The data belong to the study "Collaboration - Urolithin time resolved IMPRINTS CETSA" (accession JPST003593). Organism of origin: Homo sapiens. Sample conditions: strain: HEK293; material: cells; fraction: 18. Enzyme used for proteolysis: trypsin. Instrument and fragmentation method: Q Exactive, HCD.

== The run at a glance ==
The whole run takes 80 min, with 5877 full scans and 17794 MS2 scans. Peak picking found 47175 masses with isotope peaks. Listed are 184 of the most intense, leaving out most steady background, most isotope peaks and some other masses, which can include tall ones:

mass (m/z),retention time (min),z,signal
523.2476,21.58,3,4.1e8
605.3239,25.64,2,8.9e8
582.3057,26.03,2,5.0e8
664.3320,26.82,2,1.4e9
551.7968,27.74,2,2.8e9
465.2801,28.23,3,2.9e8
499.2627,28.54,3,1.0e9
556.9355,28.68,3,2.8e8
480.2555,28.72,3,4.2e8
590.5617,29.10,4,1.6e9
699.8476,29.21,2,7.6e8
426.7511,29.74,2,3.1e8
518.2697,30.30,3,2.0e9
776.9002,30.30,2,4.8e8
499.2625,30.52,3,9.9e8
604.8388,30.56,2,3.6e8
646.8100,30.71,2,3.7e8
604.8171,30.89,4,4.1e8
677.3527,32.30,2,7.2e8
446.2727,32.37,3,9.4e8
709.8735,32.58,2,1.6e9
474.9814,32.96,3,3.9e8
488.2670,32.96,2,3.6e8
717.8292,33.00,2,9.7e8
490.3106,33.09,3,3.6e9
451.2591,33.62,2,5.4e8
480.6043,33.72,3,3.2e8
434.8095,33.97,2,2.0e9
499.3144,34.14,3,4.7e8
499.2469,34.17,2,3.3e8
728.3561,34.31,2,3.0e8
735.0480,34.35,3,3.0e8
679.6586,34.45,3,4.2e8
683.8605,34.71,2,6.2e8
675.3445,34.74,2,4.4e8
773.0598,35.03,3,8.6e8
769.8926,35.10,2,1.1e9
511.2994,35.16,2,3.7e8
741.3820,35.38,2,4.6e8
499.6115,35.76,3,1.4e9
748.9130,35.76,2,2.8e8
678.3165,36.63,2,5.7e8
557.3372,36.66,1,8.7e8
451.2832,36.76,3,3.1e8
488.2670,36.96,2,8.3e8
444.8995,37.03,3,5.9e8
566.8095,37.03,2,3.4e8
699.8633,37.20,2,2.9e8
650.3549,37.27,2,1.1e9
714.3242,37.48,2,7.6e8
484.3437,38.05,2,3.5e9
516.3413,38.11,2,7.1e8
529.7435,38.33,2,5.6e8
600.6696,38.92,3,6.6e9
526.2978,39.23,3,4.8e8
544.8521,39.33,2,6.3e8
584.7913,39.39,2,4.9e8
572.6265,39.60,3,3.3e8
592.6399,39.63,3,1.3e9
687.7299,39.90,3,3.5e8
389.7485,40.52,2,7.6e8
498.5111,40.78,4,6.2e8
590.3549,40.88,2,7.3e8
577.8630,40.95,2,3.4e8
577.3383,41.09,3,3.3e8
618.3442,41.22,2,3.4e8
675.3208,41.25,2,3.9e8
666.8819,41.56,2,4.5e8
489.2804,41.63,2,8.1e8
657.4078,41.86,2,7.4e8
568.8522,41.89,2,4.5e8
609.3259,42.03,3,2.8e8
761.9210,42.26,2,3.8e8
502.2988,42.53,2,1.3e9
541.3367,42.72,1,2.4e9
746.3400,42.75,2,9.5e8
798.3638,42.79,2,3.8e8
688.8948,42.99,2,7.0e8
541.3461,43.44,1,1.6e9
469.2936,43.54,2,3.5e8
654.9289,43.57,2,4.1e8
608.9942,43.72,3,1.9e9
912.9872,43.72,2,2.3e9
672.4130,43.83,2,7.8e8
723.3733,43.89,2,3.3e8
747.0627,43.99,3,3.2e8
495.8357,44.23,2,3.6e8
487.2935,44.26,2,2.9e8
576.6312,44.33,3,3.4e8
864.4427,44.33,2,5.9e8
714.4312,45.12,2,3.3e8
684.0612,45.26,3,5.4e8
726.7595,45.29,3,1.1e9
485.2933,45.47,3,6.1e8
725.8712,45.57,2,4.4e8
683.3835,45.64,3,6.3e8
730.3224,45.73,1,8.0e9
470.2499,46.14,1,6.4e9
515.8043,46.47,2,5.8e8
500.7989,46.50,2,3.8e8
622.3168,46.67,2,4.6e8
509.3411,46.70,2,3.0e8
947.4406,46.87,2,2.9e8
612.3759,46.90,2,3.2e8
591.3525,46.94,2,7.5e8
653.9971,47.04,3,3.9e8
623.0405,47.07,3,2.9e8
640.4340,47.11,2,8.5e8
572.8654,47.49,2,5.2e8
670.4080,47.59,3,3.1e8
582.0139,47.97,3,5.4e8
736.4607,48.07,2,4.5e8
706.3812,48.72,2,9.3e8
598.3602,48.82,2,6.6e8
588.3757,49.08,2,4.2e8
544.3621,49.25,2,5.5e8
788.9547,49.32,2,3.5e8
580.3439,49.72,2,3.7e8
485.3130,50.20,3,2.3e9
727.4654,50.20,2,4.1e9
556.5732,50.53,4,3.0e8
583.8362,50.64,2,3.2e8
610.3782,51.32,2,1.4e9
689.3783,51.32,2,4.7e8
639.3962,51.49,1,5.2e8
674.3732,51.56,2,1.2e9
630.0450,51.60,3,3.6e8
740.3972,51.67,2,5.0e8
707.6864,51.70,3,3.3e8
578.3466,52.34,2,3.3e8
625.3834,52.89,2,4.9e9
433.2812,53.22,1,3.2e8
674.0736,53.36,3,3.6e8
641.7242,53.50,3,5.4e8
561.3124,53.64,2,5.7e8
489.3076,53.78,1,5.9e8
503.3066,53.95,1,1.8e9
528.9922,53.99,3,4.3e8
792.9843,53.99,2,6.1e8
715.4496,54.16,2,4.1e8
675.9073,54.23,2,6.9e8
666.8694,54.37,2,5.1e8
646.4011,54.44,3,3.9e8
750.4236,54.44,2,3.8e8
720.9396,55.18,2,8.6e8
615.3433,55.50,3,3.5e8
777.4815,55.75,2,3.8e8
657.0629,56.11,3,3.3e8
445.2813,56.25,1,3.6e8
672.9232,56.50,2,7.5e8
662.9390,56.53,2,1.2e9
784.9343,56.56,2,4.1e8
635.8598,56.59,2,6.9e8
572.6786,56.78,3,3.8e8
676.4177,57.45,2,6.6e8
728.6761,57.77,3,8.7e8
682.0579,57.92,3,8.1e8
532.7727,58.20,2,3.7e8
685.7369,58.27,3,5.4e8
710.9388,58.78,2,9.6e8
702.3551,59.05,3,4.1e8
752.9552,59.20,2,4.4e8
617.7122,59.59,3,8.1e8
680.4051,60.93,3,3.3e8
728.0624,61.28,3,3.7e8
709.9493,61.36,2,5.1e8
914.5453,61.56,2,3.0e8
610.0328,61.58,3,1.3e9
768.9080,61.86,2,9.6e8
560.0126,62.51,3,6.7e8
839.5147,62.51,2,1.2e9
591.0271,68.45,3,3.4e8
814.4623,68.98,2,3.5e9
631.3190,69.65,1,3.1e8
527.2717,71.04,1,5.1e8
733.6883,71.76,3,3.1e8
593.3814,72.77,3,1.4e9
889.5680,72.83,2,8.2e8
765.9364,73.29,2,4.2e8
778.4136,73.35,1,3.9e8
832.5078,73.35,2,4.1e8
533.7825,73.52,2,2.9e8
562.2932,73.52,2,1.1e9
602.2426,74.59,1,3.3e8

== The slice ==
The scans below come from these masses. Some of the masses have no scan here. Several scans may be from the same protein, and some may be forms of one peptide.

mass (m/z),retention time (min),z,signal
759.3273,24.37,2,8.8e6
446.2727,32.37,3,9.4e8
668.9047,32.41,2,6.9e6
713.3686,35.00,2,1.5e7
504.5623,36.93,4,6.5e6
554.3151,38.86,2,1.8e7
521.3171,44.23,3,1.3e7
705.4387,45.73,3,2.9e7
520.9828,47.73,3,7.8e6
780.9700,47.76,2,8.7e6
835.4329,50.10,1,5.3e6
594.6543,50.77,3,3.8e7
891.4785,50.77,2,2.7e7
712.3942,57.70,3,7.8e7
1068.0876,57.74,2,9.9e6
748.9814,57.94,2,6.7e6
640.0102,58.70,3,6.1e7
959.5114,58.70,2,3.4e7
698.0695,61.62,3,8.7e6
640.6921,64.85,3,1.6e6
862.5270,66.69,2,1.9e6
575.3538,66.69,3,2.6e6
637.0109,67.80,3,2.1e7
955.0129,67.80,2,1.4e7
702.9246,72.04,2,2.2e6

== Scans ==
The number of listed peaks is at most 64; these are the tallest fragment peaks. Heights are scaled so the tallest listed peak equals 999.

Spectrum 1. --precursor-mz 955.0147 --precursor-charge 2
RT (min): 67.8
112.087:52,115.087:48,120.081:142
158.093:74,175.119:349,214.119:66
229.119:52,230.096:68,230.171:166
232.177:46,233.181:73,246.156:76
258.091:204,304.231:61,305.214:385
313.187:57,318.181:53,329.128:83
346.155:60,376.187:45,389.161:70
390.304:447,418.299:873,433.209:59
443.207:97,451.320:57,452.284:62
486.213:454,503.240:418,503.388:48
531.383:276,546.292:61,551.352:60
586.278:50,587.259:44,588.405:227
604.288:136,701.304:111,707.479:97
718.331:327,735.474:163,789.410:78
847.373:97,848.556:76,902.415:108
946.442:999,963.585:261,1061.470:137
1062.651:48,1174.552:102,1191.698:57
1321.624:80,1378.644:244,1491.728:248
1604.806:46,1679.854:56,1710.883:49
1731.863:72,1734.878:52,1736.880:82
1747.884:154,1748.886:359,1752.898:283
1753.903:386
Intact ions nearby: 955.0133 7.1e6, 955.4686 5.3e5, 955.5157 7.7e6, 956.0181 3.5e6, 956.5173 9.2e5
Call: (tmtpro)-LLGFLDVENTPC(cam)AR (prob. 99%)
Protein: Cytochrome c oxidase assembly protein COX20, mitochondrial (COX20, Q5RI15)
Assignments: [(112.087, "imm(R-NH3)"), (120.081, "imm(F)"), (158.093, "y1-NH3"), (175.119, "y1"), (229.119, "int. LD"), (230.096, "int. PC(cam)-CO"), (246.156, "y2"), (258.091, "int. PC(cam)"), (305.214, "intact tag"), (318.181, "int. LGF"), (329.128, "int. PC(cam)A"), (376.187, "int. FLD"), (389.161, "y3-NH3"), (390.304, "a1"), (418.299, "b1"), (433.209, "int. GFLD"), (486.213, "y4-NH3"), (503.240, "y4"), (503.388, "a2"), (531.383, "b2"), (586.278, "y5-H2O"), (587.259, "y5-NH3"), (588.405, "b3"), (604.288, "y5"), (701.304, "y6-NH3"), (707.479, "a4"), (718.331, "y6"), (735.474, "b4"), (847.373, "y7"), (848.556, "b5"), (946.442, "y8"), (963.585, "b6"), (1061.470, "y9"), (1062.651, "b7"), (1174.552, "y10"), (1191.698, "b8"), (1321.624, "y11"), (1378.644, "y12"), (1491.728, "y13")]

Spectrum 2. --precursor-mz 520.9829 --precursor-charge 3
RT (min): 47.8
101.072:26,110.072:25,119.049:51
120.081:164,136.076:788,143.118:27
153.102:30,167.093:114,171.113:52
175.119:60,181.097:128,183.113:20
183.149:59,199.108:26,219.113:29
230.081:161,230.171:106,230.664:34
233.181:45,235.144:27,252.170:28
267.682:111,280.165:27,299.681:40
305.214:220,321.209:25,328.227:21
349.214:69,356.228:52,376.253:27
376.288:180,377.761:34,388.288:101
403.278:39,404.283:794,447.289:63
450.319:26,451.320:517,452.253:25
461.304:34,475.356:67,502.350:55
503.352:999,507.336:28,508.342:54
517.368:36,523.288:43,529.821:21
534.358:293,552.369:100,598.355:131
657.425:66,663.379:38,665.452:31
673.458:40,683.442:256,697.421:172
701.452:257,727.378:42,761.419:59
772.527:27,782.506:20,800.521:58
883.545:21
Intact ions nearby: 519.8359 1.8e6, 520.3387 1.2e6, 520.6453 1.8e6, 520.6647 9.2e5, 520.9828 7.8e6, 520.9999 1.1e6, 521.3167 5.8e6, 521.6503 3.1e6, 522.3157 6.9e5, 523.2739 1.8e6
Call: (tmtpro)-VVPTVYM(ox)K(tmtpro) (prob. 99%)
Protein: Endoplasmic reticulum-Golgi intermediate compartment protein 3 (ERGIC3, Q9Y282)
Assignments: [(136.076, "imm(Y)"), (171.113, "int. PT-CO"), (181.097, "int. PT-H2O"), (199.108, "int. PT"), (267.682, "y2-CH4SO²⁺"), (299.681, "y2²⁺"), (305.214, "intact tag"), (376.288, "a1"), (404.283, "b1"), (451.320, "y1"), (475.356, "a2"), (503.352, "b2"), (534.358, "y2-CH4SO"), (598.355, "y2"), (673.458, "a4"), (683.442, "b4-H2O"), (697.421, "y3-CH4SO"), (701.452, "b4"), (761.419, "y3"), (772.527, "a5"), (782.506, "b5-H2O"), (800.521, "b5")]

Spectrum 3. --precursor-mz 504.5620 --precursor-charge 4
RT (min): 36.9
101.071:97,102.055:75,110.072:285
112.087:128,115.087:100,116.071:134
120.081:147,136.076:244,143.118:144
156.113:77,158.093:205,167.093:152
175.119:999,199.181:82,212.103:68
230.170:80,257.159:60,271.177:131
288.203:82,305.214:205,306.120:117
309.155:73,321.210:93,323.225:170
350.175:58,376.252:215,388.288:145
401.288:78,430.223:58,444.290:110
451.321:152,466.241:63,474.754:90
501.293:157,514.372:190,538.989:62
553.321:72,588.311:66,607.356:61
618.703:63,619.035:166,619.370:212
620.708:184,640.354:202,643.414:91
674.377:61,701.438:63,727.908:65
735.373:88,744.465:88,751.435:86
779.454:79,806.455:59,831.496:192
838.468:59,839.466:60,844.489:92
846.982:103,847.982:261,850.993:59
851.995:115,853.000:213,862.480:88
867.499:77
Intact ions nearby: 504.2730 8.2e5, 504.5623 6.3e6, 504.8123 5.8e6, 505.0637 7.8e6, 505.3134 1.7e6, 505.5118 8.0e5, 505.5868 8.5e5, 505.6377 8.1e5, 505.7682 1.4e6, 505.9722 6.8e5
Call: (tmtpro)-RYQK(tmtpro)STELLIR (prob. 99%)
Protein: Histone H3.3 (H3-3A, P84243) (or a close relative)
Assignments: [(101.071, "imm(Q)"), (102.055, "imm(E)"), (112.087, "imm(R-NH3)"), (136.076, "imm(Y)"), (158.093, "y1-NH3"), (175.119, "y1"), (271.177, "y2-NH3"), (288.203, "y2"), (305.214, "intact tag"), (401.288, "y3"), (501.293, "b7³⁺"), (514.372, "y4"), (538.989, "b8³⁺"), (607.356, "b2-NH3"), (643.414, "y5"), (744.465, "y6"), (751.435, "b7²⁺"), (831.496, "y7")]

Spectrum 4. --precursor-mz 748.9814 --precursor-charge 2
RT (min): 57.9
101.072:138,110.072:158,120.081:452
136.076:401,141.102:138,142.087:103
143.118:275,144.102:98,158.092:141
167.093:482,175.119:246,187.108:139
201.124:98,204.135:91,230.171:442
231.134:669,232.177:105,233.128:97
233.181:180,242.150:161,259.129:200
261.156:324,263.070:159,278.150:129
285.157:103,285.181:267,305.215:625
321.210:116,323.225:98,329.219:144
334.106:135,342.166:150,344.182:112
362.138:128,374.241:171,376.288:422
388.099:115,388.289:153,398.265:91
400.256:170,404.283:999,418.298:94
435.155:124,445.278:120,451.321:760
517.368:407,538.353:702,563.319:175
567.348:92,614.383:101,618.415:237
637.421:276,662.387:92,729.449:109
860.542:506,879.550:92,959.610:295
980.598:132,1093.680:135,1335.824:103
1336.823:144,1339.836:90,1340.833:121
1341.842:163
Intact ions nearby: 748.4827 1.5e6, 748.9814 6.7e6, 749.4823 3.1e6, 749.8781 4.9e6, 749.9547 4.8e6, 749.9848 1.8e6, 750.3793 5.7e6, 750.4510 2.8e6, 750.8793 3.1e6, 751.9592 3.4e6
Call: (tmtpro)-VLTELVSK(tmtpro) (prob. 99%)
Protein: Retinoic acid receptor RXR-beta (RXRB, P28702) (or a close relative)
Assignments: [(305.215, "intact tag"), (344.182, "int. LTE"), (376.288, "a1"), (404.283, "b1"), (451.321, "y1"), (517.368, "b2"), (538.353, "y2"), (618.415, "b3"), (637.421, "y3"), (729.449, "b4-H2O"), (860.542, "b5"), (879.550, "y5"), (959.610, "b6"), (980.598, "y6"), (1093.680, "y7")]

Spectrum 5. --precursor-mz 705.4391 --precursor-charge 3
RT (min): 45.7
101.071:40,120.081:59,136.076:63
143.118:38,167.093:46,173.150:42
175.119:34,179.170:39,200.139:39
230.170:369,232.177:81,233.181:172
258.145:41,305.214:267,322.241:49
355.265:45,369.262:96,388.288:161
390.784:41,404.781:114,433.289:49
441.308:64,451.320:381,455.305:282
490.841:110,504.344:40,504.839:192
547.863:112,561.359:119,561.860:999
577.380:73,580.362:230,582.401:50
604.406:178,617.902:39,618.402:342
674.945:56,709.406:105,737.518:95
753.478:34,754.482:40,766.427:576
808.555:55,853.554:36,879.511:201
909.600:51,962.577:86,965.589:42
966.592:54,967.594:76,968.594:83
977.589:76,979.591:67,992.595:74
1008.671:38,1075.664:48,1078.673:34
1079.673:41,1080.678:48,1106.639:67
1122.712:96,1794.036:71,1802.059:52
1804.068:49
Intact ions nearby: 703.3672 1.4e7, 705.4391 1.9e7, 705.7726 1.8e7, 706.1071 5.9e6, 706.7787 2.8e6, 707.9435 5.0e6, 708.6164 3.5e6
Call: (tmtpro)-K(tmtpro)ATVNLLGEEK(tmtpro) (prob. 99%)
Protein: Receptor expression-enhancing protein 5 (REEP5, Q00765)
Assignments: [(305.214, "intact tag"), (369.262, "b1²⁺"), (404.781, "b2²⁺"), (451.320, "y1"), (455.305, "b3²⁺"), (504.839, "b4²⁺"), (561.860, "b5²⁺"), (580.362, "y2"), (618.402, "b6²⁺"), (674.945, "b7²⁺"), (709.406, "y3"), (737.518, "b1"), (766.427, "y4"), (808.555, "b2"), (879.511, "y5"), (909.600, "b3"), (992.595, "y6"), (1008.671, "b4"), (1106.639, "y7"), (1122.712, "b5")]

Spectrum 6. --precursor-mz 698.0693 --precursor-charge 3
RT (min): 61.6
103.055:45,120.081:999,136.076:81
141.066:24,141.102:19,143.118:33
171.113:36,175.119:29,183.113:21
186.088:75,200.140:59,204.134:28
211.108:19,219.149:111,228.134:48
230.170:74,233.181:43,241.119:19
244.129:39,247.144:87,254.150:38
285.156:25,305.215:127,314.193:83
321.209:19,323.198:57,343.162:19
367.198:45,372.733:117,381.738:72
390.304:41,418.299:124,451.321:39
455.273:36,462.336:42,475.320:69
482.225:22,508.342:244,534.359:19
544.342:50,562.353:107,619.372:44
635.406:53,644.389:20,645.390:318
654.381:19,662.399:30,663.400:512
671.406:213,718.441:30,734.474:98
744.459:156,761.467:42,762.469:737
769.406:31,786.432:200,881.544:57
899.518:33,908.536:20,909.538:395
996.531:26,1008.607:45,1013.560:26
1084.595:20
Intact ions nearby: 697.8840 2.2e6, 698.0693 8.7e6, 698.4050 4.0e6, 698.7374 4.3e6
Call: no peptide assigned

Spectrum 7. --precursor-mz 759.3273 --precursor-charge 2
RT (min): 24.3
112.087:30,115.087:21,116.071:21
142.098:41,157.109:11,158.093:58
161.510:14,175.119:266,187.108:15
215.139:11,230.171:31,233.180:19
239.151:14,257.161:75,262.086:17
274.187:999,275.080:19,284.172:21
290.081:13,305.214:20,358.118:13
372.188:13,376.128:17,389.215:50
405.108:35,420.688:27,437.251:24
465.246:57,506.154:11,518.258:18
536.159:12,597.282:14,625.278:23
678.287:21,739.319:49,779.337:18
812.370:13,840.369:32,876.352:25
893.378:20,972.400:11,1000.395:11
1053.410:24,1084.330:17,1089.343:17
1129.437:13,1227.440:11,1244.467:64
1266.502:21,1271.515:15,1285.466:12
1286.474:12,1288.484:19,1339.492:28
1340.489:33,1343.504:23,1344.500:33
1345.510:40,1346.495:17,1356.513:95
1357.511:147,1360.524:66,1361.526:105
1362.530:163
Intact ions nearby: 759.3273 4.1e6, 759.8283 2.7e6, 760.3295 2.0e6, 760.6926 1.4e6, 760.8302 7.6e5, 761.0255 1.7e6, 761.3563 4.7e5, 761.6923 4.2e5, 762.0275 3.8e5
Call: (tmtpro)-C(cam)C(cam)NTC(cam)EDVR (prob. 99%)
Protein: Endoplasmic reticulum-Golgi intermediate compartment protein 3 (ERGIC3, Q9Y282)
Assignments: [(112.087, "imm(R-NH3)"), (157.109, "y1-H2O"), (158.093, "y1-NH3"), (175.119, "y1"), (257.161, "y2-NH3"), (262.086, "int. TC(cam)"), (274.187, "y2"), (275.080, "int. C(cam)N"), (290.081, "int. C(cam)E"), (305.214, "intact tag"), (358.118, "int. C(cam)NT-H2O"), (372.188, "y3-NH3"), (376.128, "int. C(cam)NT"), (389.215, "y3"), (405.108, "int. C(cam)ED"), (437.251, "a1"), (465.246, "b1"), (506.154, "int. TC(cam)ED"), (518.258, "y4"), (536.159, "int. C(cam)NTC(cam)"), (597.282, "a2"), (625.278, "b2"), (678.287, "y5"), (739.319, "b3"), (779.337, "y6"), (812.370, "a4"), (840.369, "b4"), (876.352, "y7-NH3"), (893.378, "y7"), (972.400, "a5"), (1000.395, "b5"), (1053.410, "y8"), (1129.437, "b6"), (1227.440, "b7-NH3"), (1244.467, "b7")]

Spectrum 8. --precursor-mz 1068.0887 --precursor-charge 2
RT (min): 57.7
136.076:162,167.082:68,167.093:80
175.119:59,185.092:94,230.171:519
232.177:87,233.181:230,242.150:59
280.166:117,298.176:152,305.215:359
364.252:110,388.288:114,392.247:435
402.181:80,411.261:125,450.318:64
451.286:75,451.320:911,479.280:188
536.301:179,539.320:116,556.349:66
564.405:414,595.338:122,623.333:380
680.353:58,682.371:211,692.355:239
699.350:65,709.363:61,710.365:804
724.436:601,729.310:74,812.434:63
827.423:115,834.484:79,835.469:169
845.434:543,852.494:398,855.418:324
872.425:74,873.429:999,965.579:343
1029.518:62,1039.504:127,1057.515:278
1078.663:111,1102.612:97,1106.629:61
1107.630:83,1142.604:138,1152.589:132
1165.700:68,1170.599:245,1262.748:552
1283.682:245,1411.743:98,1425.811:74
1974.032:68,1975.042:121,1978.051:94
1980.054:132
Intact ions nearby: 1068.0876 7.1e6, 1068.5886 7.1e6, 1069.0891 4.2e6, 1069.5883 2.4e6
Call: (tmtpro)-SSGSSYPSLLQC(cam)LK(tmtpro) (prob. 99%)
Protein: Trypsin (P00761, Sus scrofa), a common contaminant
Assignments: [(136.076, "imm(Y)"), (167.082, "int. PS-H2O"), (185.092, "int. PS"), (242.150, "int. LQ"), (280.166, "int. PSL-H2O"), (298.176, "int. PSL"), (305.215, "intact tag"), (364.252, "a1"), (392.247, "b1"), (402.181, "int. LQC(cam)"), (411.261, "int. PSLL"), (451.286, "a2"), (451.320, "y1"), (479.280, "b2"), (536.301, "b3"), (539.320, "int. PSLLQ"), (564.405, "y2"), (595.338, "a4"), (623.333, "b4"), (682.371, "a5"), (692.355, "b5-H2O"), (699.350, "int. PSLLQC(cam)"), (710.365, "b5"), (724.436, "y3"), (834.484, "y4-H2O"), (835.469, "y4-NH3"), (845.434, "a6"), (852.494, "y4"), (855.418, "b6-H2O"), (873.429, "b6"), (965.579, "y5"), (1029.518, "a8"), (1039.504, "b8-H2O"), (1057.515, "b8"), (1078.663, "y6"), (1142.604, "a9"), (1152.589, "b9-H2O"), (1165.700, "y7"), (1170.599, "b9"), (1262.748, "y8"), (1283.682, "b10"), (1411.743, "b11"), (1425.811, "y9")]

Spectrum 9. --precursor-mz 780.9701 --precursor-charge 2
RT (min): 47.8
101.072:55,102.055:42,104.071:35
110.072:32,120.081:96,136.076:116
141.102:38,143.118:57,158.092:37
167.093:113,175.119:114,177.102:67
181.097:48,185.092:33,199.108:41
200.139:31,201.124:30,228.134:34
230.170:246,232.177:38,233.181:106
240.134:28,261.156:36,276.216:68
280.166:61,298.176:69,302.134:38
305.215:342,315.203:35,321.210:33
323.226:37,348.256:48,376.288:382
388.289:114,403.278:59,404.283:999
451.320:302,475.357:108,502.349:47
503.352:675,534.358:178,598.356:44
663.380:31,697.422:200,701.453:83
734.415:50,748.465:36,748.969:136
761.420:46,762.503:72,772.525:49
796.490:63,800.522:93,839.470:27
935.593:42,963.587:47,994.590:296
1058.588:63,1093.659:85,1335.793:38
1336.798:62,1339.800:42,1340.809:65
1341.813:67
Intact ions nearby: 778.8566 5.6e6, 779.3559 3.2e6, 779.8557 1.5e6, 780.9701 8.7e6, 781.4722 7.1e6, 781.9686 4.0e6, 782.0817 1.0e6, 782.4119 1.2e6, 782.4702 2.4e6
The same neutral mass as scan 2, at another charge and at about the same time. The peaks in common include scan 2's b1, b2, b4, b5, y1, y2 and y3.
Call: (tmtpro)-VVPTVYM(ox)K(tmtpro) (prob. 99%)
Protein: Endoplasmic reticulum-Golgi intermediate compartment protein 3 (ERGIC3, Q9Y282)
Assignments: [(136.076, "imm(Y)"), (181.097, "int. PT-H2O"), (199.108, "int. PT"), (201.124, "int. TV"), (280.166, "int. VPT-H2O"), (298.176, "int. VPT"), (305.215, "intact tag"), (376.288, "a1"), (404.283, "b1"), (451.320, "y1"), (475.357, "a2"), (503.352, "b2"), (534.358, "y2-CH4SO"), (598.356, "y2"), (697.422, "y3-CH4SO"), (701.453, "b4"), (748.969, "prec-CH4SO²⁺"), (761.420, "y3"), (772.525, "a5"), (796.490, "y4-CH4SO"), (800.522, "b5"), (935.593, "a6"), (963.587, "b6"), (994.590, "y6-CH4SO"), (1058.588, "y6"), (1093.659, "y7-CH4SO")]

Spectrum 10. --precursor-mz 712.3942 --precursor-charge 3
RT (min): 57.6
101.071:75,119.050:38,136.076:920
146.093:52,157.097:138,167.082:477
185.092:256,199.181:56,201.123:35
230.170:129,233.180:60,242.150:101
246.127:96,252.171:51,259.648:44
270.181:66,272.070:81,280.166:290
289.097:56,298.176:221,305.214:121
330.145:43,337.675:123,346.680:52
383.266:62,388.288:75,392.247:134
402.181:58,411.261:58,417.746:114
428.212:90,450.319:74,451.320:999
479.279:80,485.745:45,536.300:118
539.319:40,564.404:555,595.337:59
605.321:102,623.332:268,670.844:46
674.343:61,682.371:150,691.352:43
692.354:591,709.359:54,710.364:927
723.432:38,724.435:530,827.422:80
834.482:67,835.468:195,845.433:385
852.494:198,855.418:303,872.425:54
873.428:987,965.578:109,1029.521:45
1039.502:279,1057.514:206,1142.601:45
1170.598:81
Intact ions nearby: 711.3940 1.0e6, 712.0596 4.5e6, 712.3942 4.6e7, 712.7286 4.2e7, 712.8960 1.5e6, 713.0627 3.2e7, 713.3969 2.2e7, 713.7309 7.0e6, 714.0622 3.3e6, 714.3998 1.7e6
Same neutral mass as scan 8, at another charge and at about the same time. Shared peaks include scan 8's b6, b8, b9, y1, y2, y3, y4 and y5.
Call: (tmtpro)-SSGSSYPSLLQC(cam)LK(tmtpro) (prob. 99%)
Protein: Trypsin (P00761, Sus scrofa), a common contaminant
Assignments: [(101.071, "imm(Q)"), (136.076, "imm(Y)"), (157.097, "int. PS-CO"), (167.082, "int. PS-H2O"), (185.092, "int. PS"), (201.123, "int. SL"), (242.150, "int. LQ"), (280.166, "int. PSL-H2O"), (289.097, "int. QC(cam)"), (298.176, "int. PSL"), (305.214, "intact tag"), (392.247, "b1"), (402.181, "int. LQC(cam)"), (411.261, "int. PSLL"), (451.320, "y1"), (479.279, "b2"), (536.300, "b3"), (539.319, "int. PSLLQ"), (564.404, "y2"), (595.337, "a4"), (605.321, "b4-H2O"), (623.332, "b4"), (682.371, "a5"), (692.354, "b5-H2O"), (710.364, "b5"), (724.435, "y3"), (834.482, "y4-H2O"), (835.468, "y4-NH3"), (845.433, "a6"), (852.494, "y4"), (855.418, "b6-H2O"), (873.428, "b6"), (965.578, "y5"), (1029.521, "a8"), (1039.502, "b8-H2O"), (1057.514, "b8"), (1142.601, "a9"), (1170.598, "b9")]

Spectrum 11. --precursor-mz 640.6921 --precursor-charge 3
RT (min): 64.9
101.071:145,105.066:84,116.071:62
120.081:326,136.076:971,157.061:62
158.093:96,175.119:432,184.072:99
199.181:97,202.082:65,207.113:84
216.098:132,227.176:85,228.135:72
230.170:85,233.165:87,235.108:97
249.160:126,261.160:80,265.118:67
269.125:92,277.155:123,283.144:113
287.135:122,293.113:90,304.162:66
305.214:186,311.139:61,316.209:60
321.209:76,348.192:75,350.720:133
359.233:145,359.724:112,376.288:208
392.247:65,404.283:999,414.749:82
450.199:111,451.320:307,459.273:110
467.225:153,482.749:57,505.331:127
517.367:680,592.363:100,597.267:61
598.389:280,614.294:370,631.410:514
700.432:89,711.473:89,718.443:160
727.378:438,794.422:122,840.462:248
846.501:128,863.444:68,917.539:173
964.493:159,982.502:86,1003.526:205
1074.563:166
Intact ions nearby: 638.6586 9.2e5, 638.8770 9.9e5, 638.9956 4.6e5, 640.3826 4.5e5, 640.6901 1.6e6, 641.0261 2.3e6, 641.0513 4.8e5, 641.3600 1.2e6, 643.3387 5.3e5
Call: (tmtpro)-VLNSQAYLLFYER (prob. 99%)
Protein: Ubiquitin carboxyl-terminal hydrolase 16 (USP16, Q9Y5T5)
Assignments: [(101.071, "imm(Q)"), (120.081, "imm(F)"), (136.076, "imm(Y)"), (158.093, "y1-NH3"), (175.119, "y1"), (184.072, "int. NS-H2O"), (199.181, "int. LL-CO"), (202.082, "int. NS"), (207.113, "int. AY-CO"), (216.098, "int. SQ"), (227.176, "int. LL"), (228.135, "int. LN"), (233.165, "int. LF-CO"), (235.108, "int. AY"), (249.160, "int. YL-CO"), (261.160, "int. LF"), (265.118, "int. YE-CO"), (277.155, "int. YL"), (283.144, "int. FY-CO"), (287.135, "y2-NH3"), (293.113, "int. YE"), (304.162, "y2"), (305.214, "intact tag"), (311.139, "int. FY"), (348.192, "int. AYL"), (376.288, "a1"), (404.283, "b1"), (450.199, "y3-NH3"), (467.225, "y3"), (517.367, "b2"), (597.267, "y4-NH3"), (614.294, "y4"), (631.410, "b3"), (700.432, "b4-H2O"), (718.443, "b4"), (727.378, "y5"), (840.462, "y6"), (846.501, "b5"), (917.539, "b6"), (1003.526, "y7"), (1074.563, "y8")]

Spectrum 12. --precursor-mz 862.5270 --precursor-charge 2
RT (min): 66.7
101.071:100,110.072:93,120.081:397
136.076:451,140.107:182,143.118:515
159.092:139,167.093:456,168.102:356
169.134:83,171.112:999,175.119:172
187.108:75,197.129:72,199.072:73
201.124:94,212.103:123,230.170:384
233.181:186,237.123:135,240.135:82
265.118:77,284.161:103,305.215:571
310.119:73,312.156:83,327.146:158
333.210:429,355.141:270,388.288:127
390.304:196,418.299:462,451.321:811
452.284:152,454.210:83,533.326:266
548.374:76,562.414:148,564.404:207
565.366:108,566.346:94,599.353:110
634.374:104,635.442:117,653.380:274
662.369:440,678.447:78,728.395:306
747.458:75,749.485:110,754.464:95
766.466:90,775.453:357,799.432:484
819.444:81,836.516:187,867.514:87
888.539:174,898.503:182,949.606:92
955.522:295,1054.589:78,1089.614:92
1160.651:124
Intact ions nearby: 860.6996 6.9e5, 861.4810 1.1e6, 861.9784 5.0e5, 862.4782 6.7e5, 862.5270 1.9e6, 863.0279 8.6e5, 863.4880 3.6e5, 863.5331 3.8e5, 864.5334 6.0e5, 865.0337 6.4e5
Call: (tmtpro)-IN(deam)EILSNALK(tmtpro) (prob. 99%)
Protein: Heterogeneous nuclear ribonucleoprotein M (HNRNPM, P52272)
Assignments: [(305.215, "intact tag"), (390.304, "a1"), (418.299, "b1"), (451.321, "y1"), (533.326, "b2"), (564.404, "y2"), (634.374, "a3"), (635.442, "y3"), (662.369, "b3"), (747.458, "a4"), (749.485, "y4"), (775.453, "b4"), (836.516, "y5"), (888.539, "b5"), (949.606, "y6"), (1089.614, "b7"), (1160.651, "b8")]

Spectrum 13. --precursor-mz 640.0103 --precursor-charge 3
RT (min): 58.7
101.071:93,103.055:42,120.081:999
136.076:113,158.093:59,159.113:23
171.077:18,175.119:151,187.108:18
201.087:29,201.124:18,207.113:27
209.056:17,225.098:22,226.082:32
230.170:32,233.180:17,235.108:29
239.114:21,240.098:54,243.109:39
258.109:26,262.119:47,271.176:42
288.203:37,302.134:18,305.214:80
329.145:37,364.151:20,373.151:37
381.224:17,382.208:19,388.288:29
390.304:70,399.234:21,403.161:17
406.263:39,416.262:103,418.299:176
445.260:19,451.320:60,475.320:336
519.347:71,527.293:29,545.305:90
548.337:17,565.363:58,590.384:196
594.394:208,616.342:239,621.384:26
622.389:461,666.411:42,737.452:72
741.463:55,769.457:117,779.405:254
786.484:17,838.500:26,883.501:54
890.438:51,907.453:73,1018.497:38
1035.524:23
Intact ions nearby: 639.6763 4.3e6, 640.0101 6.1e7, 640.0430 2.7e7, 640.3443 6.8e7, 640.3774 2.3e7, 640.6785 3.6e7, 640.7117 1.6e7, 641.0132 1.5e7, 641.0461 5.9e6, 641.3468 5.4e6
Call: (tmtpro)-IGFFNQQYAEQLR (prob. 99%)
Protein: ATP-binding cassette sub-family F member 1 (ABCF1, Q8NE71)
Assignments: [(101.071, "imm(Q)"), (120.081, "imm(F)"), (136.076, "imm(Y)"), (158.093, "y1-NH3"), (175.119, "y1"), (201.087, "int. AE"), (207.113, "int. YA-CO"), (235.108, "int. YA"), (240.098, "int. EQ-H2O"), (243.109, "int. NQ"), (258.109, "int. EQ"), (262.119, "int. FN"), (271.176, "y2-NH3"), (288.203, "y2"), (305.214, "intact tag"), (329.145, "int. AEQ"), (364.151, "int. YAE"), (390.304, "a1"), (399.234, "y3-NH3"), (416.262, "y3"), (418.299, "b1"), (475.320, "b2"), (527.293, "y4-H2O"), (545.305, "y4"), (594.394, "a3"), (616.342, "y5"), (622.389, "b3"), (741.463, "a4"), (769.457, "b4"), (779.405, "y6"), (883.501, "b5"), (890.438, "y7-NH3"), (1018.497, "y8-NH3"), (1035.524, "y8")]
Apparently also in the isolation window: (tmtpro)-TLAFTSVDLTNK(tmtpro) (3+, m/z 640.04): y1 451.320, b2 519.347, y2 565.363, b3 590.384, y3 666.411, b4 737.452, b5 838.500

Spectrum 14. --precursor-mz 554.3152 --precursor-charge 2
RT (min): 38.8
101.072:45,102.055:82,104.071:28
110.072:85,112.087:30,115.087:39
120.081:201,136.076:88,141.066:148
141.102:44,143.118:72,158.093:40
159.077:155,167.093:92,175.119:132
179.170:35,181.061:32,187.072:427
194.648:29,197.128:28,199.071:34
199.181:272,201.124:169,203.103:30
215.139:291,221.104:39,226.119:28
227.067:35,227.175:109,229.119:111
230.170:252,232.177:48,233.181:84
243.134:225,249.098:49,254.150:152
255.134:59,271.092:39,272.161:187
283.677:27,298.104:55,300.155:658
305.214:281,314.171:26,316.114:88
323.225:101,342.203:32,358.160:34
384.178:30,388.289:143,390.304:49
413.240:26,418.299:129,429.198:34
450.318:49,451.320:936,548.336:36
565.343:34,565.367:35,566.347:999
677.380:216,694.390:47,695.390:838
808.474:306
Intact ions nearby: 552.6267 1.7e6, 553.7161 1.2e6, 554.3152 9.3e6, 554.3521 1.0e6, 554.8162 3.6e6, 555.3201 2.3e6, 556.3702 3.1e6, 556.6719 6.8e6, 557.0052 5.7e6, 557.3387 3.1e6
Call: ADILEDK(tmtpro) (prob. 95%)
Protein: Heterogeneous nuclear ribonucleoprotein M (HNRNPM, P52272)
Assignments: [(102.055, "imm(E)"), (159.077, "a2"), (187.072, "b2"), (199.181, "int. IL-CO"), (201.124, "int. DI-CO"), (215.139, "int. LE-CO"), (227.175, "int. IL"), (229.119, "int. DI"), (243.134, "int. LE"), (272.161, "a3"), (300.155, "b3"), (305.214, "intact tag"), (342.203, "int. DIL"), (358.160, "int. LED"), (413.240, "b4"), (451.320, "y1"), (548.336, "y2-H2O"), (566.347, "y2"), (677.380, "y3-H2O"), (695.390, "y3"), (808.474, "y4")]

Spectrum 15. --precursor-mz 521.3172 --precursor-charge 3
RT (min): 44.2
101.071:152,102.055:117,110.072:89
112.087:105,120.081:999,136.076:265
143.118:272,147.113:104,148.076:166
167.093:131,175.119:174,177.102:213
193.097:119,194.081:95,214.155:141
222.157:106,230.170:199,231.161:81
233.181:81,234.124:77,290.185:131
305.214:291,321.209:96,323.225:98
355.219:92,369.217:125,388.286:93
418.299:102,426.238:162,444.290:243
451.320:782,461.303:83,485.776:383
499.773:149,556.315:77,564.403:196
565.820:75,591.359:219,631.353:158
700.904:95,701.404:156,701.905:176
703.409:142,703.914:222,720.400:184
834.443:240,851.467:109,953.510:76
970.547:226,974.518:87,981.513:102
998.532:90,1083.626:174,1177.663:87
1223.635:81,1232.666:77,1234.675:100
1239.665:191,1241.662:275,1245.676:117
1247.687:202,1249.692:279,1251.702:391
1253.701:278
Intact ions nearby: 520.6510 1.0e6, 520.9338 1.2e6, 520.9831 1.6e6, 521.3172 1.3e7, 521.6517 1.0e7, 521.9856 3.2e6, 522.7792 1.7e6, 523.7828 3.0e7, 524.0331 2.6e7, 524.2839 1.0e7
Call: (tmtpro)-RFENFIK(tmtpro) (prob. 98%)
Protein: Mitochondrial ribonuclease P catalytic subunit (PRORP, O15091)
Assignments: [(102.055, "imm(E)"), (112.087, "imm(R-NH3)"), (120.081, "imm(F)"), (231.161, "b1²⁺"), (305.214, "intact tag"), (369.217, "b3²⁺"), (426.238, "b4²⁺"), (451.320, "y1"), (499.773, "b5²⁺"), (556.315, "b6²⁺"), (564.403, "y2"), (591.359, "b2-NH3"), (720.400, "b3-NH3"), (834.443, "b4-NH3"), (851.467, "b4"), (970.547, "a5"), (981.513, "b5-NH3"), (998.532, "b5")]

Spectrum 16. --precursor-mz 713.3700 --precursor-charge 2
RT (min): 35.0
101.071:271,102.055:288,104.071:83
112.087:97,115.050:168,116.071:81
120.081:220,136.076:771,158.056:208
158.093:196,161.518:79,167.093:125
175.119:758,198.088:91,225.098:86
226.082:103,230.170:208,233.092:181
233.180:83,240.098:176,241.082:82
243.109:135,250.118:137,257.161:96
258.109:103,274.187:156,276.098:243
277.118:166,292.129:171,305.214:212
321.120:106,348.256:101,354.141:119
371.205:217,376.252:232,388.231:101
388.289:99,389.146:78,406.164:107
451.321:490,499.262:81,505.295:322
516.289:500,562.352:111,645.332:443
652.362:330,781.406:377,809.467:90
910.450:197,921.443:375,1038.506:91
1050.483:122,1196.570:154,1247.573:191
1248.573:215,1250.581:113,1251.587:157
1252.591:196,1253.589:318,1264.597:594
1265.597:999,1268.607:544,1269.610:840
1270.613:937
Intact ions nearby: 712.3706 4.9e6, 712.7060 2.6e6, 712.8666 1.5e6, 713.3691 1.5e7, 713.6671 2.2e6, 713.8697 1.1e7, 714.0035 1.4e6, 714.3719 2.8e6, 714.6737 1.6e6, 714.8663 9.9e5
Call: (tmtpro)-AEFEEQNVR (prob. 99%)
Protein: CGG triplet repeat-binding protein 1 (CGGBP1, Q9UFW8)
Assignments: [(101.071, "imm(Q)"), (102.055, "imm(E)"), (112.087, "imm(R-NH3)"), (120.081, "imm(F)"), (158.093, "y1-NH3"), (175.119, "y1"), (257.161, "y2-NH3"), (274.187, "y2"), (305.214, "intact tag"), (348.256, "a1"), (371.205, "y3-NH3"), (376.252, "b1"), (388.231, "y3"), (406.164, "int. EFE"), (499.262, "y4-NH3"), (505.295, "b2"), (516.289, "y4"), (645.332, "y5"), (652.362, "b3"), (781.406, "b4"), (910.450, "b5"), (921.443, "y7"), (1038.506, "b6"), (1050.483, "y8")]

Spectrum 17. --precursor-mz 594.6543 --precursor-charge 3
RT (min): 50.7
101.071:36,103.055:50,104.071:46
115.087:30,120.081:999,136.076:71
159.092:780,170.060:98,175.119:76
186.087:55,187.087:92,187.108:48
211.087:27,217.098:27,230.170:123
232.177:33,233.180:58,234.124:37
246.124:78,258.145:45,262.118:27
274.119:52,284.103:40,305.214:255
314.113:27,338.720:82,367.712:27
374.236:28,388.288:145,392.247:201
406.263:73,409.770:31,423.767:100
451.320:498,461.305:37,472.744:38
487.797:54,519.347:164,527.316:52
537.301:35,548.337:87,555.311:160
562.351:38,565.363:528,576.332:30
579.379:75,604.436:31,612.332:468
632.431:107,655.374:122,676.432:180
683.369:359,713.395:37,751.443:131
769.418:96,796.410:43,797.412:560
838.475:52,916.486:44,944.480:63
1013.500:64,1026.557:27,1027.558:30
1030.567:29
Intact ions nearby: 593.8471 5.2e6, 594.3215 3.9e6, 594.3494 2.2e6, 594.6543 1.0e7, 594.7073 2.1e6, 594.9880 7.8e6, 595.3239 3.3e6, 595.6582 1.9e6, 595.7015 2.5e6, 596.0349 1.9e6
Call: (tmtpro)-SYGANFSWNK(tmtpro) (prob. 99%)
Protein: NADH dehydrogenase [ubiquinone] iron-sulfur protein 4, mitochondrial (NDUFS4, O43181)
Assignments: [(120.081, "imm(F)"), (136.076, "imm(Y)"), (159.092, "imm(W)"), (186.087, "int. AN"), (234.124, "int. NF-CO"), (246.124, "int. SW-CO"), (262.118, "int. NF"), (274.119, "int. SW"), (305.214, "intact tag"), (367.712, "y3-NH3²⁺"), (392.247, "b1"), (451.320, "y1"), (527.316, "a2"), (537.301, "b2-H2O"), (548.337, "y2-NH3"), (555.311, "b2"), (565.363, "y2"), (612.332, "b3"), (655.374, "a4"), (683.369, "b4"), (751.443, "y3"), (769.418, "a5"), (797.412, "b5"), (838.475, "y4"), (916.486, "a6"), (944.480, "b6"), (1013.500, "b7-H2O")]

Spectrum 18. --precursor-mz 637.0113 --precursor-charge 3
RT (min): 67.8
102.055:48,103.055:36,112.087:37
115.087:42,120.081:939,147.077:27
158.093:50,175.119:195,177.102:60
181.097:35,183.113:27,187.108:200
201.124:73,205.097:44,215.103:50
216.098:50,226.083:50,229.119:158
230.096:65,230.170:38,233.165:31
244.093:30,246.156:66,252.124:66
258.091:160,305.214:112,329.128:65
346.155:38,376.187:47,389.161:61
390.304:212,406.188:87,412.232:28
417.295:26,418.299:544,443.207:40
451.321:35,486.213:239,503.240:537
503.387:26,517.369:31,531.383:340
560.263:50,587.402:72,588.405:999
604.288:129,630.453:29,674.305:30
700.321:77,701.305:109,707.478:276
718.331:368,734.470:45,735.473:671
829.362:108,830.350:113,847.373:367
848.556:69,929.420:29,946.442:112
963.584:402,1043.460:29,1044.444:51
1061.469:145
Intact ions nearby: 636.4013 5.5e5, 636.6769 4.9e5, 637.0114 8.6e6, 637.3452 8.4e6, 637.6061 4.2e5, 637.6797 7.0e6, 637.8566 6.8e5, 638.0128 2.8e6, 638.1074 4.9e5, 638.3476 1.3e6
Same neutral mass as scan 1, at another charge and at about the same time. The peaks in common include that scan's y1, y2, y4, y5, y6, y7, y8 and y9.
Call: (tmtpro)-LLGFLDVENTPC(cam)AR (prob. 99%)
Protein: Cytochrome c oxidase assembly protein COX20, mitochondrial (COX20, Q5RI15)
Assignments: [(102.055, "imm(E)"), (112.087, "imm(R-NH3)"), (120.081, "imm(F)"), (158.093, "y1-NH3"), (175.119, "y1"), (177.102, "int. GF-CO"), (187.108, "int. DV-CO"), (201.124, "int. LD-CO"), (205.097, "int. GF"), (215.103, "int. DV"), (216.098, "int. NT"), (226.083, "int. EN-H2O"), (229.119, "int. LD"), (230.096, "int. PC(cam)-CO"), (244.093, "int. EN"), (246.156, "y2"), (252.124, "y4²⁺"), (258.091, "int. PC(cam)"), (305.214, "intact tag"), (329.128, "int. PC(cam)A"), (376.187, "int. FLD"), (389.161, "y3-NH3"), (390.304, "a1"), (406.188, "y3"), (418.299, "b1"), (486.213, "y4-NH3"), (503.240, "y4"), (503.387, "a2"), (531.383, "b2"), (588.405, "b3"), (604.288, "y5"), (700.321, "y6-H2O"), (701.305, "y6-NH3"), (707.478, "a4"), (718.331, "y6"), (735.473, "b4"), (829.362, "y7-H2O"), (830.350, "y7-NH3"), (847.373, "y7"), (848.556, "b5"), (929.420, "y8-NH3"), (946.442, "y8"), (963.584, "b6"), (1043.460, "y9-H2O"), (1044.444, "y9-NH3"), (1061.469, "y9")]

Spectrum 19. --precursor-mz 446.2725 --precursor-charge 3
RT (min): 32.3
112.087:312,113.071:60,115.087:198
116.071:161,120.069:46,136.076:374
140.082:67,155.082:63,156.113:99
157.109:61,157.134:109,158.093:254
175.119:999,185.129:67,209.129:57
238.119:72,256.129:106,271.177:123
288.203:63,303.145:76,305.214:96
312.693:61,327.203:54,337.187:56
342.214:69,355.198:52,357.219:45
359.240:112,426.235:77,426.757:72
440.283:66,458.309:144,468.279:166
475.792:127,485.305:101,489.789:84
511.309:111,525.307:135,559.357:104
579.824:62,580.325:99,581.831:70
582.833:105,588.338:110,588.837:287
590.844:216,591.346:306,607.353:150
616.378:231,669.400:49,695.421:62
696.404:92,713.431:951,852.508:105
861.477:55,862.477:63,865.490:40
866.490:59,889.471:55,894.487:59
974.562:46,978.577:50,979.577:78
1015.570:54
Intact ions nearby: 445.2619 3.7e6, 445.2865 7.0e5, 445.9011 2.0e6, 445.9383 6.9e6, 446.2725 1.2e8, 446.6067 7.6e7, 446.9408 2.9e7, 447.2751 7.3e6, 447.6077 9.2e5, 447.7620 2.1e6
Call: (tmtpro)-YRPGTVALR (prob. 99%)
Protein: Histone H3.3 (H3-3A, P84243) (or a close relative)
Assignments: [(112.087, "imm(R-NH3)"), (136.076, "imm(Y)"), (155.082, "int. PG"), (157.109, "y1-H2O"), (157.134, "int. AL-CO"), (158.093, "y1-NH3"), (175.119, "y1"), (185.129, "int. AL"), (238.119, "int. PGT-H2O"), (256.129, "int. PGT"), (271.177, "y2-NH3"), (288.203, "y2"), (305.214, "intact tag"), (312.693, "b2²⁺"), (342.214, "y3-NH3"), (355.198, "int. PGTV"), (357.219, "y7²⁺"), (359.240, "y3"), (426.235, "int. PGTVA"), (426.757, "y8-NH3²⁺"), (440.283, "a1"), (458.309, "y4"), (468.279, "b1"), (489.789, "b6²⁺"), (525.307, "b7²⁺"), (559.357, "y5"), (607.353, "b2-NH3"), (616.378, "y6"), (695.421, "y7-H2O"), (696.404, "y7-NH3"), (713.431, "y7"), (852.508, "y8-NH3"), (862.477, "b5-NH3"), (978.577, "b6")]

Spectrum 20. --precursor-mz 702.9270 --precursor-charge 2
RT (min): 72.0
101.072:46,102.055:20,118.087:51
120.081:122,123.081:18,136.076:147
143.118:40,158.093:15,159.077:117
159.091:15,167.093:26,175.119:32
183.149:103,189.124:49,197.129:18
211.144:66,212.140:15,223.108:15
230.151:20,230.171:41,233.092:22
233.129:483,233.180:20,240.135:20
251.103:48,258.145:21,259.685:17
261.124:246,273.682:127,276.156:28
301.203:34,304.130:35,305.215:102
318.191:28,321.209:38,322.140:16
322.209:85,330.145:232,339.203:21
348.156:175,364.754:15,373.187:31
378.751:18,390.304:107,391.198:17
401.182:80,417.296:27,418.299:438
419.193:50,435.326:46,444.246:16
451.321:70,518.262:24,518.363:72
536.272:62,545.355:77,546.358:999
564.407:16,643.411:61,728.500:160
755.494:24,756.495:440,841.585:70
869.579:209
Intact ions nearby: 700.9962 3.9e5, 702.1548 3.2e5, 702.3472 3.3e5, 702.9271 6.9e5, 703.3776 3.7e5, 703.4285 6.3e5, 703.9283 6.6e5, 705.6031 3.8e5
Call: (tmtpro)-LQPLLPYSAV (prob. 99%)
Protein: Coiled-coil domain-containing protein 71 (CCDC71, Q8IV32)
Assignments: [(101.072, "imm(Q)"), (118.087, "y1"), (136.076, "imm(Y)"), (159.077, "int. SA"), (183.149, "int. PL-CO"), (189.124, "y2"), (211.144, "int. PL"), (223.108, "int. YS-CO"), (233.092, "int. YS-H2O"), (233.129, "int. PY-CO"), (251.103, "int. YS"), (258.145, "y3-H2O"), (261.124, "int. PY"), (276.156, "y3"), (304.130, "int. YSA-H2O"), (305.215, "intact tag"), (322.140, "int. YSA"), (330.145, "int. PYS-H2O"), (339.203, "int. QPL"), (348.156, "int. PYS"), (390.304, "a1"), (418.299, "b1"), (419.193, "int. PYSA"), (518.262, "y5-H2O"), (518.363, "a2"), (536.272, "y5"), (546.358, "b2"), (643.411, "b3"), (728.500, "a4"), (756.495, "b4"), (841.585, "a5"), (869.579, "b5")]

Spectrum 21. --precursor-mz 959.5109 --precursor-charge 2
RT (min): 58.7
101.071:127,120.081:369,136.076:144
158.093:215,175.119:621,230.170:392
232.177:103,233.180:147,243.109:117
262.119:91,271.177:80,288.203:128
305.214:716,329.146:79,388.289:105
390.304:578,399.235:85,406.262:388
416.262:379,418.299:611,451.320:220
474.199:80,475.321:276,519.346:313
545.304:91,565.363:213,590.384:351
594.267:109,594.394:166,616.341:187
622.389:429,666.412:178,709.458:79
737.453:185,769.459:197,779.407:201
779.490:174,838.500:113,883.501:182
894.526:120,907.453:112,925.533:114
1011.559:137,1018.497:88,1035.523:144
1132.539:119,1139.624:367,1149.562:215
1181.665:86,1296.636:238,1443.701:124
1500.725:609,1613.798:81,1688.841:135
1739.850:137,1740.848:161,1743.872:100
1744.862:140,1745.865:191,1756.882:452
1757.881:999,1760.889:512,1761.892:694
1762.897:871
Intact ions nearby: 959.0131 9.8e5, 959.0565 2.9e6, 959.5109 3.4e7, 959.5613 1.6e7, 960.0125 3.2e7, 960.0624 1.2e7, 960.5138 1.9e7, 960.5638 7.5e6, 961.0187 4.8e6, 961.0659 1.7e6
The same neutral mass as scan 13, in a different charge state and at about the same time. The peaks in common include scan 13's b5, y1, y2, y3, y4, y5, y6 and y8.
Call: (tmtpro)-IGFFNQQYAEQLR (prob. 99%)
Protein: ATP-binding cassette sub-family F member 1 (ABCF1, Q8NE71)
Assignments: [(101.071, "imm(Q)"), (120.081, "imm(F)"), (136.076, "imm(Y)"), (158.093, "y1-NH3"), (175.119, "y1"), (243.109, "int. NQ"), (262.119, "int. FN"), (271.177, "y2-NH3"), (288.203, "y2"), (305.214, "intact tag"), (329.146, "int. AEQ"), (390.304, "a1"), (399.235, "y3-NH3"), (416.262, "y3"), (418.299, "b1"), (475.321, "b2"), (545.304, "y4"), (594.394, "a3"), (616.341, "y5"), (622.389, "b3"), (769.459, "b4"), (779.407, "y6"), (883.501, "b5"), (1011.559, "b6"), (1018.497, "y8-NH3"), (1035.523, "y8"), (1132.539, "y9-NH3"), (1139.624, "b7"), (1149.562, "y9"), (1296.636, "y10"), (1443.701, "y11"), (1500.725, "y12"), (1613.798, "b11-NH3")]
Apparently also in the isolation window: (tmtpro)-TLAFTSVDLTNK(tmtpro) (2+, m/z 959.56): y1 451.320, b2 519.346, y2 565.363, b3 590.384, y3 666.412, b4 737.453, y4 779.490, b5 838.500, y5 894.526, b6 925.533, y8 1181.665

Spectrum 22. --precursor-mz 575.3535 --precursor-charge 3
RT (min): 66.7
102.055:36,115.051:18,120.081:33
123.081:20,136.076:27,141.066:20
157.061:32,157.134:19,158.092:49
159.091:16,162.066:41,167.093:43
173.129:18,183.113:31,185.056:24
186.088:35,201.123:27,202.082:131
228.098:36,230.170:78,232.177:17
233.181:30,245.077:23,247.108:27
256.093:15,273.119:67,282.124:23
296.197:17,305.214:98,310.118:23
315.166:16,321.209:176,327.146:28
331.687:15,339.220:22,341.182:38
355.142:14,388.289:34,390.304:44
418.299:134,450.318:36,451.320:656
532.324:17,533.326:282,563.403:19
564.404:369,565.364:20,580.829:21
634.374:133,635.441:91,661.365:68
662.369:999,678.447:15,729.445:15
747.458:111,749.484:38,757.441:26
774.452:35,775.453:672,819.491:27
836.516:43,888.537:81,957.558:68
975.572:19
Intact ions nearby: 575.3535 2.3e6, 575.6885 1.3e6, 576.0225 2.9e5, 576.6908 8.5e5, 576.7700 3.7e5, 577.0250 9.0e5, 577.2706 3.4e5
The same neutral mass as scan 12, at another charge and at about the same time. Shared peaks include scan 12's b3, b4, b5, y1, y2, y3, y4 and y5.
Call: (tmtpro)-IN(deam)EILSNALK(tmtpro) (prob. 99%)
Protein: Heterogeneous nuclear ribonucleoprotein M (HNRNPM, P52272)
Assignments: [(102.055, "imm(E)"), (158.092, "int. NA-CO"), (173.129, "int. LS-CO"), (183.113, "int. LS-H2O"), (186.088, "int. NA"), (201.123, "int. LS"), (202.082, "int. SN"), (245.077, "int. N(deam)E"), (273.119, "int. SNA"), (305.214, "intact tag"), (315.166, "int. LSN"), (390.304, "a1"), (418.299, "b1"), (451.320, "y1"), (533.326, "b2"), (564.404, "y2"), (634.374, "a3"), (635.441, "y3"), (662.369, "b3"), (747.458, "a4"), (749.484, "y4"), (757.441, "b4-H2O"), (775.453, "b4"), (819.491, "y5-NH3"), (836.516, "y5"), (888.537, "b5"), (957.558, "b6-H2O"), (975.572, "b6")]

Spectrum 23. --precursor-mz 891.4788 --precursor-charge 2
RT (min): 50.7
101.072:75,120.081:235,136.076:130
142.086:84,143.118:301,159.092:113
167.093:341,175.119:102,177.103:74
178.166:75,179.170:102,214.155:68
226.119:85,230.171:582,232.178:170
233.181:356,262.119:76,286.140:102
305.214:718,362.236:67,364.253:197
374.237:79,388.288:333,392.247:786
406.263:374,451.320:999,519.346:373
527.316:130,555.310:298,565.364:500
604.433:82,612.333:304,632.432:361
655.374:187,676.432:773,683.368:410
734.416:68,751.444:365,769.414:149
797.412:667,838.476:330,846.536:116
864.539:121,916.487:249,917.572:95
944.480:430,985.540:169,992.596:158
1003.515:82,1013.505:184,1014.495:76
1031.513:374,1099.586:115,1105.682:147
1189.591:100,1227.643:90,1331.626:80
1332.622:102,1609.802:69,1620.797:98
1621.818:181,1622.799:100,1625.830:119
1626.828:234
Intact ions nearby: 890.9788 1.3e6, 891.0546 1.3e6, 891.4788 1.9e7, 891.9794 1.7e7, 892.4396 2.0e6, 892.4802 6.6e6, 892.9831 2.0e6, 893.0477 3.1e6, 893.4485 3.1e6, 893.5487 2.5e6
The same neutral mass as scan 17, in a different charge state and at about the same time. Recurring here: that scan's b3, b4, b5, b6, y1, y2, y3 and y4.
Call: (tmtpro)-SYGANFSWNK(tmtpro) (prob. 99%)
Protein: NADH dehydrogenase [ubiquinone] iron-sulfur protein 4, mitochondrial (NDUFS4, O43181)
Assignments: [(120.081, "imm(F)"), (136.076, "imm(Y)"), (159.092, "imm(W)"), (262.119, "int. NF"), (305.214, "intact tag"), (364.253, "a1"), (392.247, "b1"), (451.320, "y1"), (527.316, "a2"), (555.310, "b2"), (565.364, "y2"), (612.333, "b3"), (655.374, "a4"), (683.368, "b4"), (734.416, "y3-NH3"), (751.444, "y3"), (769.414, "a5"), (797.412, "b5"), (838.476, "y4"), (916.487, "a6"), (944.480, "b6"), (985.540, "y5"), (1003.515, "a7"), (1013.505, "b7-H2O"), (1014.495, "b7-NH3"), (1031.513, "b7"), (1099.586, "y6"), (1227.643, "y8"), (1331.626, "b9"), (1332.622, "b9 iso1")]

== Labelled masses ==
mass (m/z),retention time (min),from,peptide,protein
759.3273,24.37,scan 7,(tmtpro)-C(cam)C(cam)NTC(cam)EDVR,ERGIC3
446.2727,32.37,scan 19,(tmtpro)-YRPGTVALR,H3-3A (or a close relative)
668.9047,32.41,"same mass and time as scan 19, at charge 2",(tmtpro)-YRPGTVALR,H3-3A (or a close relative)
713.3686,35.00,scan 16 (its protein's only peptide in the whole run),(tmtpro)-AEFEEQNVR,CGGBP1 (rests on one peptide)
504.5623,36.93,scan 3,(tmtpro)-RYQK(tmtpro)STELLIR,H3-3A (or a close relative)
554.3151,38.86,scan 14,ADILEDK(tmtpro),HNRNPM
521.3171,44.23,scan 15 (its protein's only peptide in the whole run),(tmtpro)-RFENFIK(tmtpro),PRORP (rests on one peptide)
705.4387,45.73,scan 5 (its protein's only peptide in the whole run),(tmtpro)-K(tmtpro)ATVNLLGEEK(tmtpro),REEP5 (rests on one peptide)
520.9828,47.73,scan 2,(tmtpro)-VVPTVYM(ox)K(tmtpro),ERGIC3
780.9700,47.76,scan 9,(tmtpro)-VVPTVYM(ox)K(tmtpro),ERGIC3
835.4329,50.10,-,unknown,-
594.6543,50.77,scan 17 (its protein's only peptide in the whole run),(tmtpro)-SYGANFSWNK(tmtpro),NDUFS4 (rests on one peptide)
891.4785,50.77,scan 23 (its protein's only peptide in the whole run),(tmtpro)-SYGANFSWNK(tmtpro),NDUFS4 (rests on one peptide)
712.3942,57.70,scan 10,(tmtpro)-SSGSSYPSLLQC(cam)LK(tmtpro),"Trypsin (P00761) of Sus scrofa, a contaminant"
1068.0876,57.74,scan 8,(tmtpro)-SSGSSYPSLLQC(cam)LK(tmtpro),"Trypsin (P00761) of Sus scrofa, a contaminant"
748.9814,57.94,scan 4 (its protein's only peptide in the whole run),(tmtpro)-VLTELVSK(tmtpro),RXRB (or a close relative) (rests on one peptide)
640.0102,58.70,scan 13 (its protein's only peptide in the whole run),(tmtpro)-IGFFNQQYAEQLR,ABCF1 (rests on one peptide)
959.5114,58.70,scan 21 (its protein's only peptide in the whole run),(tmtpro)-IGFFNQQYAEQLR,ABCF1 (rests on one peptide)
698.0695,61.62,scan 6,unknown,-
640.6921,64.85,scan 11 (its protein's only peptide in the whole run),(tmtpro)-VLNSQAYLLFYER,USP16 (rests on one peptide)
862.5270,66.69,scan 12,(tmtpro)-IN(deam)EILSNALK(tmtpro),HNRNPM
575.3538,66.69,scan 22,(tmtpro)-IN(deam)EILSNALK(tmtpro),HNRNPM
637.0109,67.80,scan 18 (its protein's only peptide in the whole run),(tmtpro)-LLGFLDVENTPC(cam)AR,COX20 (rests on one peptide)
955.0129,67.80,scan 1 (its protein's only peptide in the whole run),(tmtpro)-LLGFLDVENTPC(cam)AR,COX20 (rests on one peptide)
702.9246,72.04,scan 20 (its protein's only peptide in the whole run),(tmtpro)-LQPLLPYSAV,CCDC71 (rests on one peptide)

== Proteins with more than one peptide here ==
- Scans 2, 7 and 9: 2 peptides of Endoplasmic reticulum-Golgi intermediate compartment protein 3 (ERGIC3, Q9Y282). These scans cover residues 155-163 and 282-289 of its 383 residues.
- Scans 3 and 19: 2 peptides of Histone H3.3 (H3-3A, P84243). These scans cover residues 42-50 and 54-64 of its 136 residues. Each could also come from a close relative.
- Scans 12, 14 and 22: 2 peptides of Heterogeneous nuclear ribonucleoprotein M (HNRNPM, P52272). These scans cover residues 233-239 and 372-381 of its 730 residues.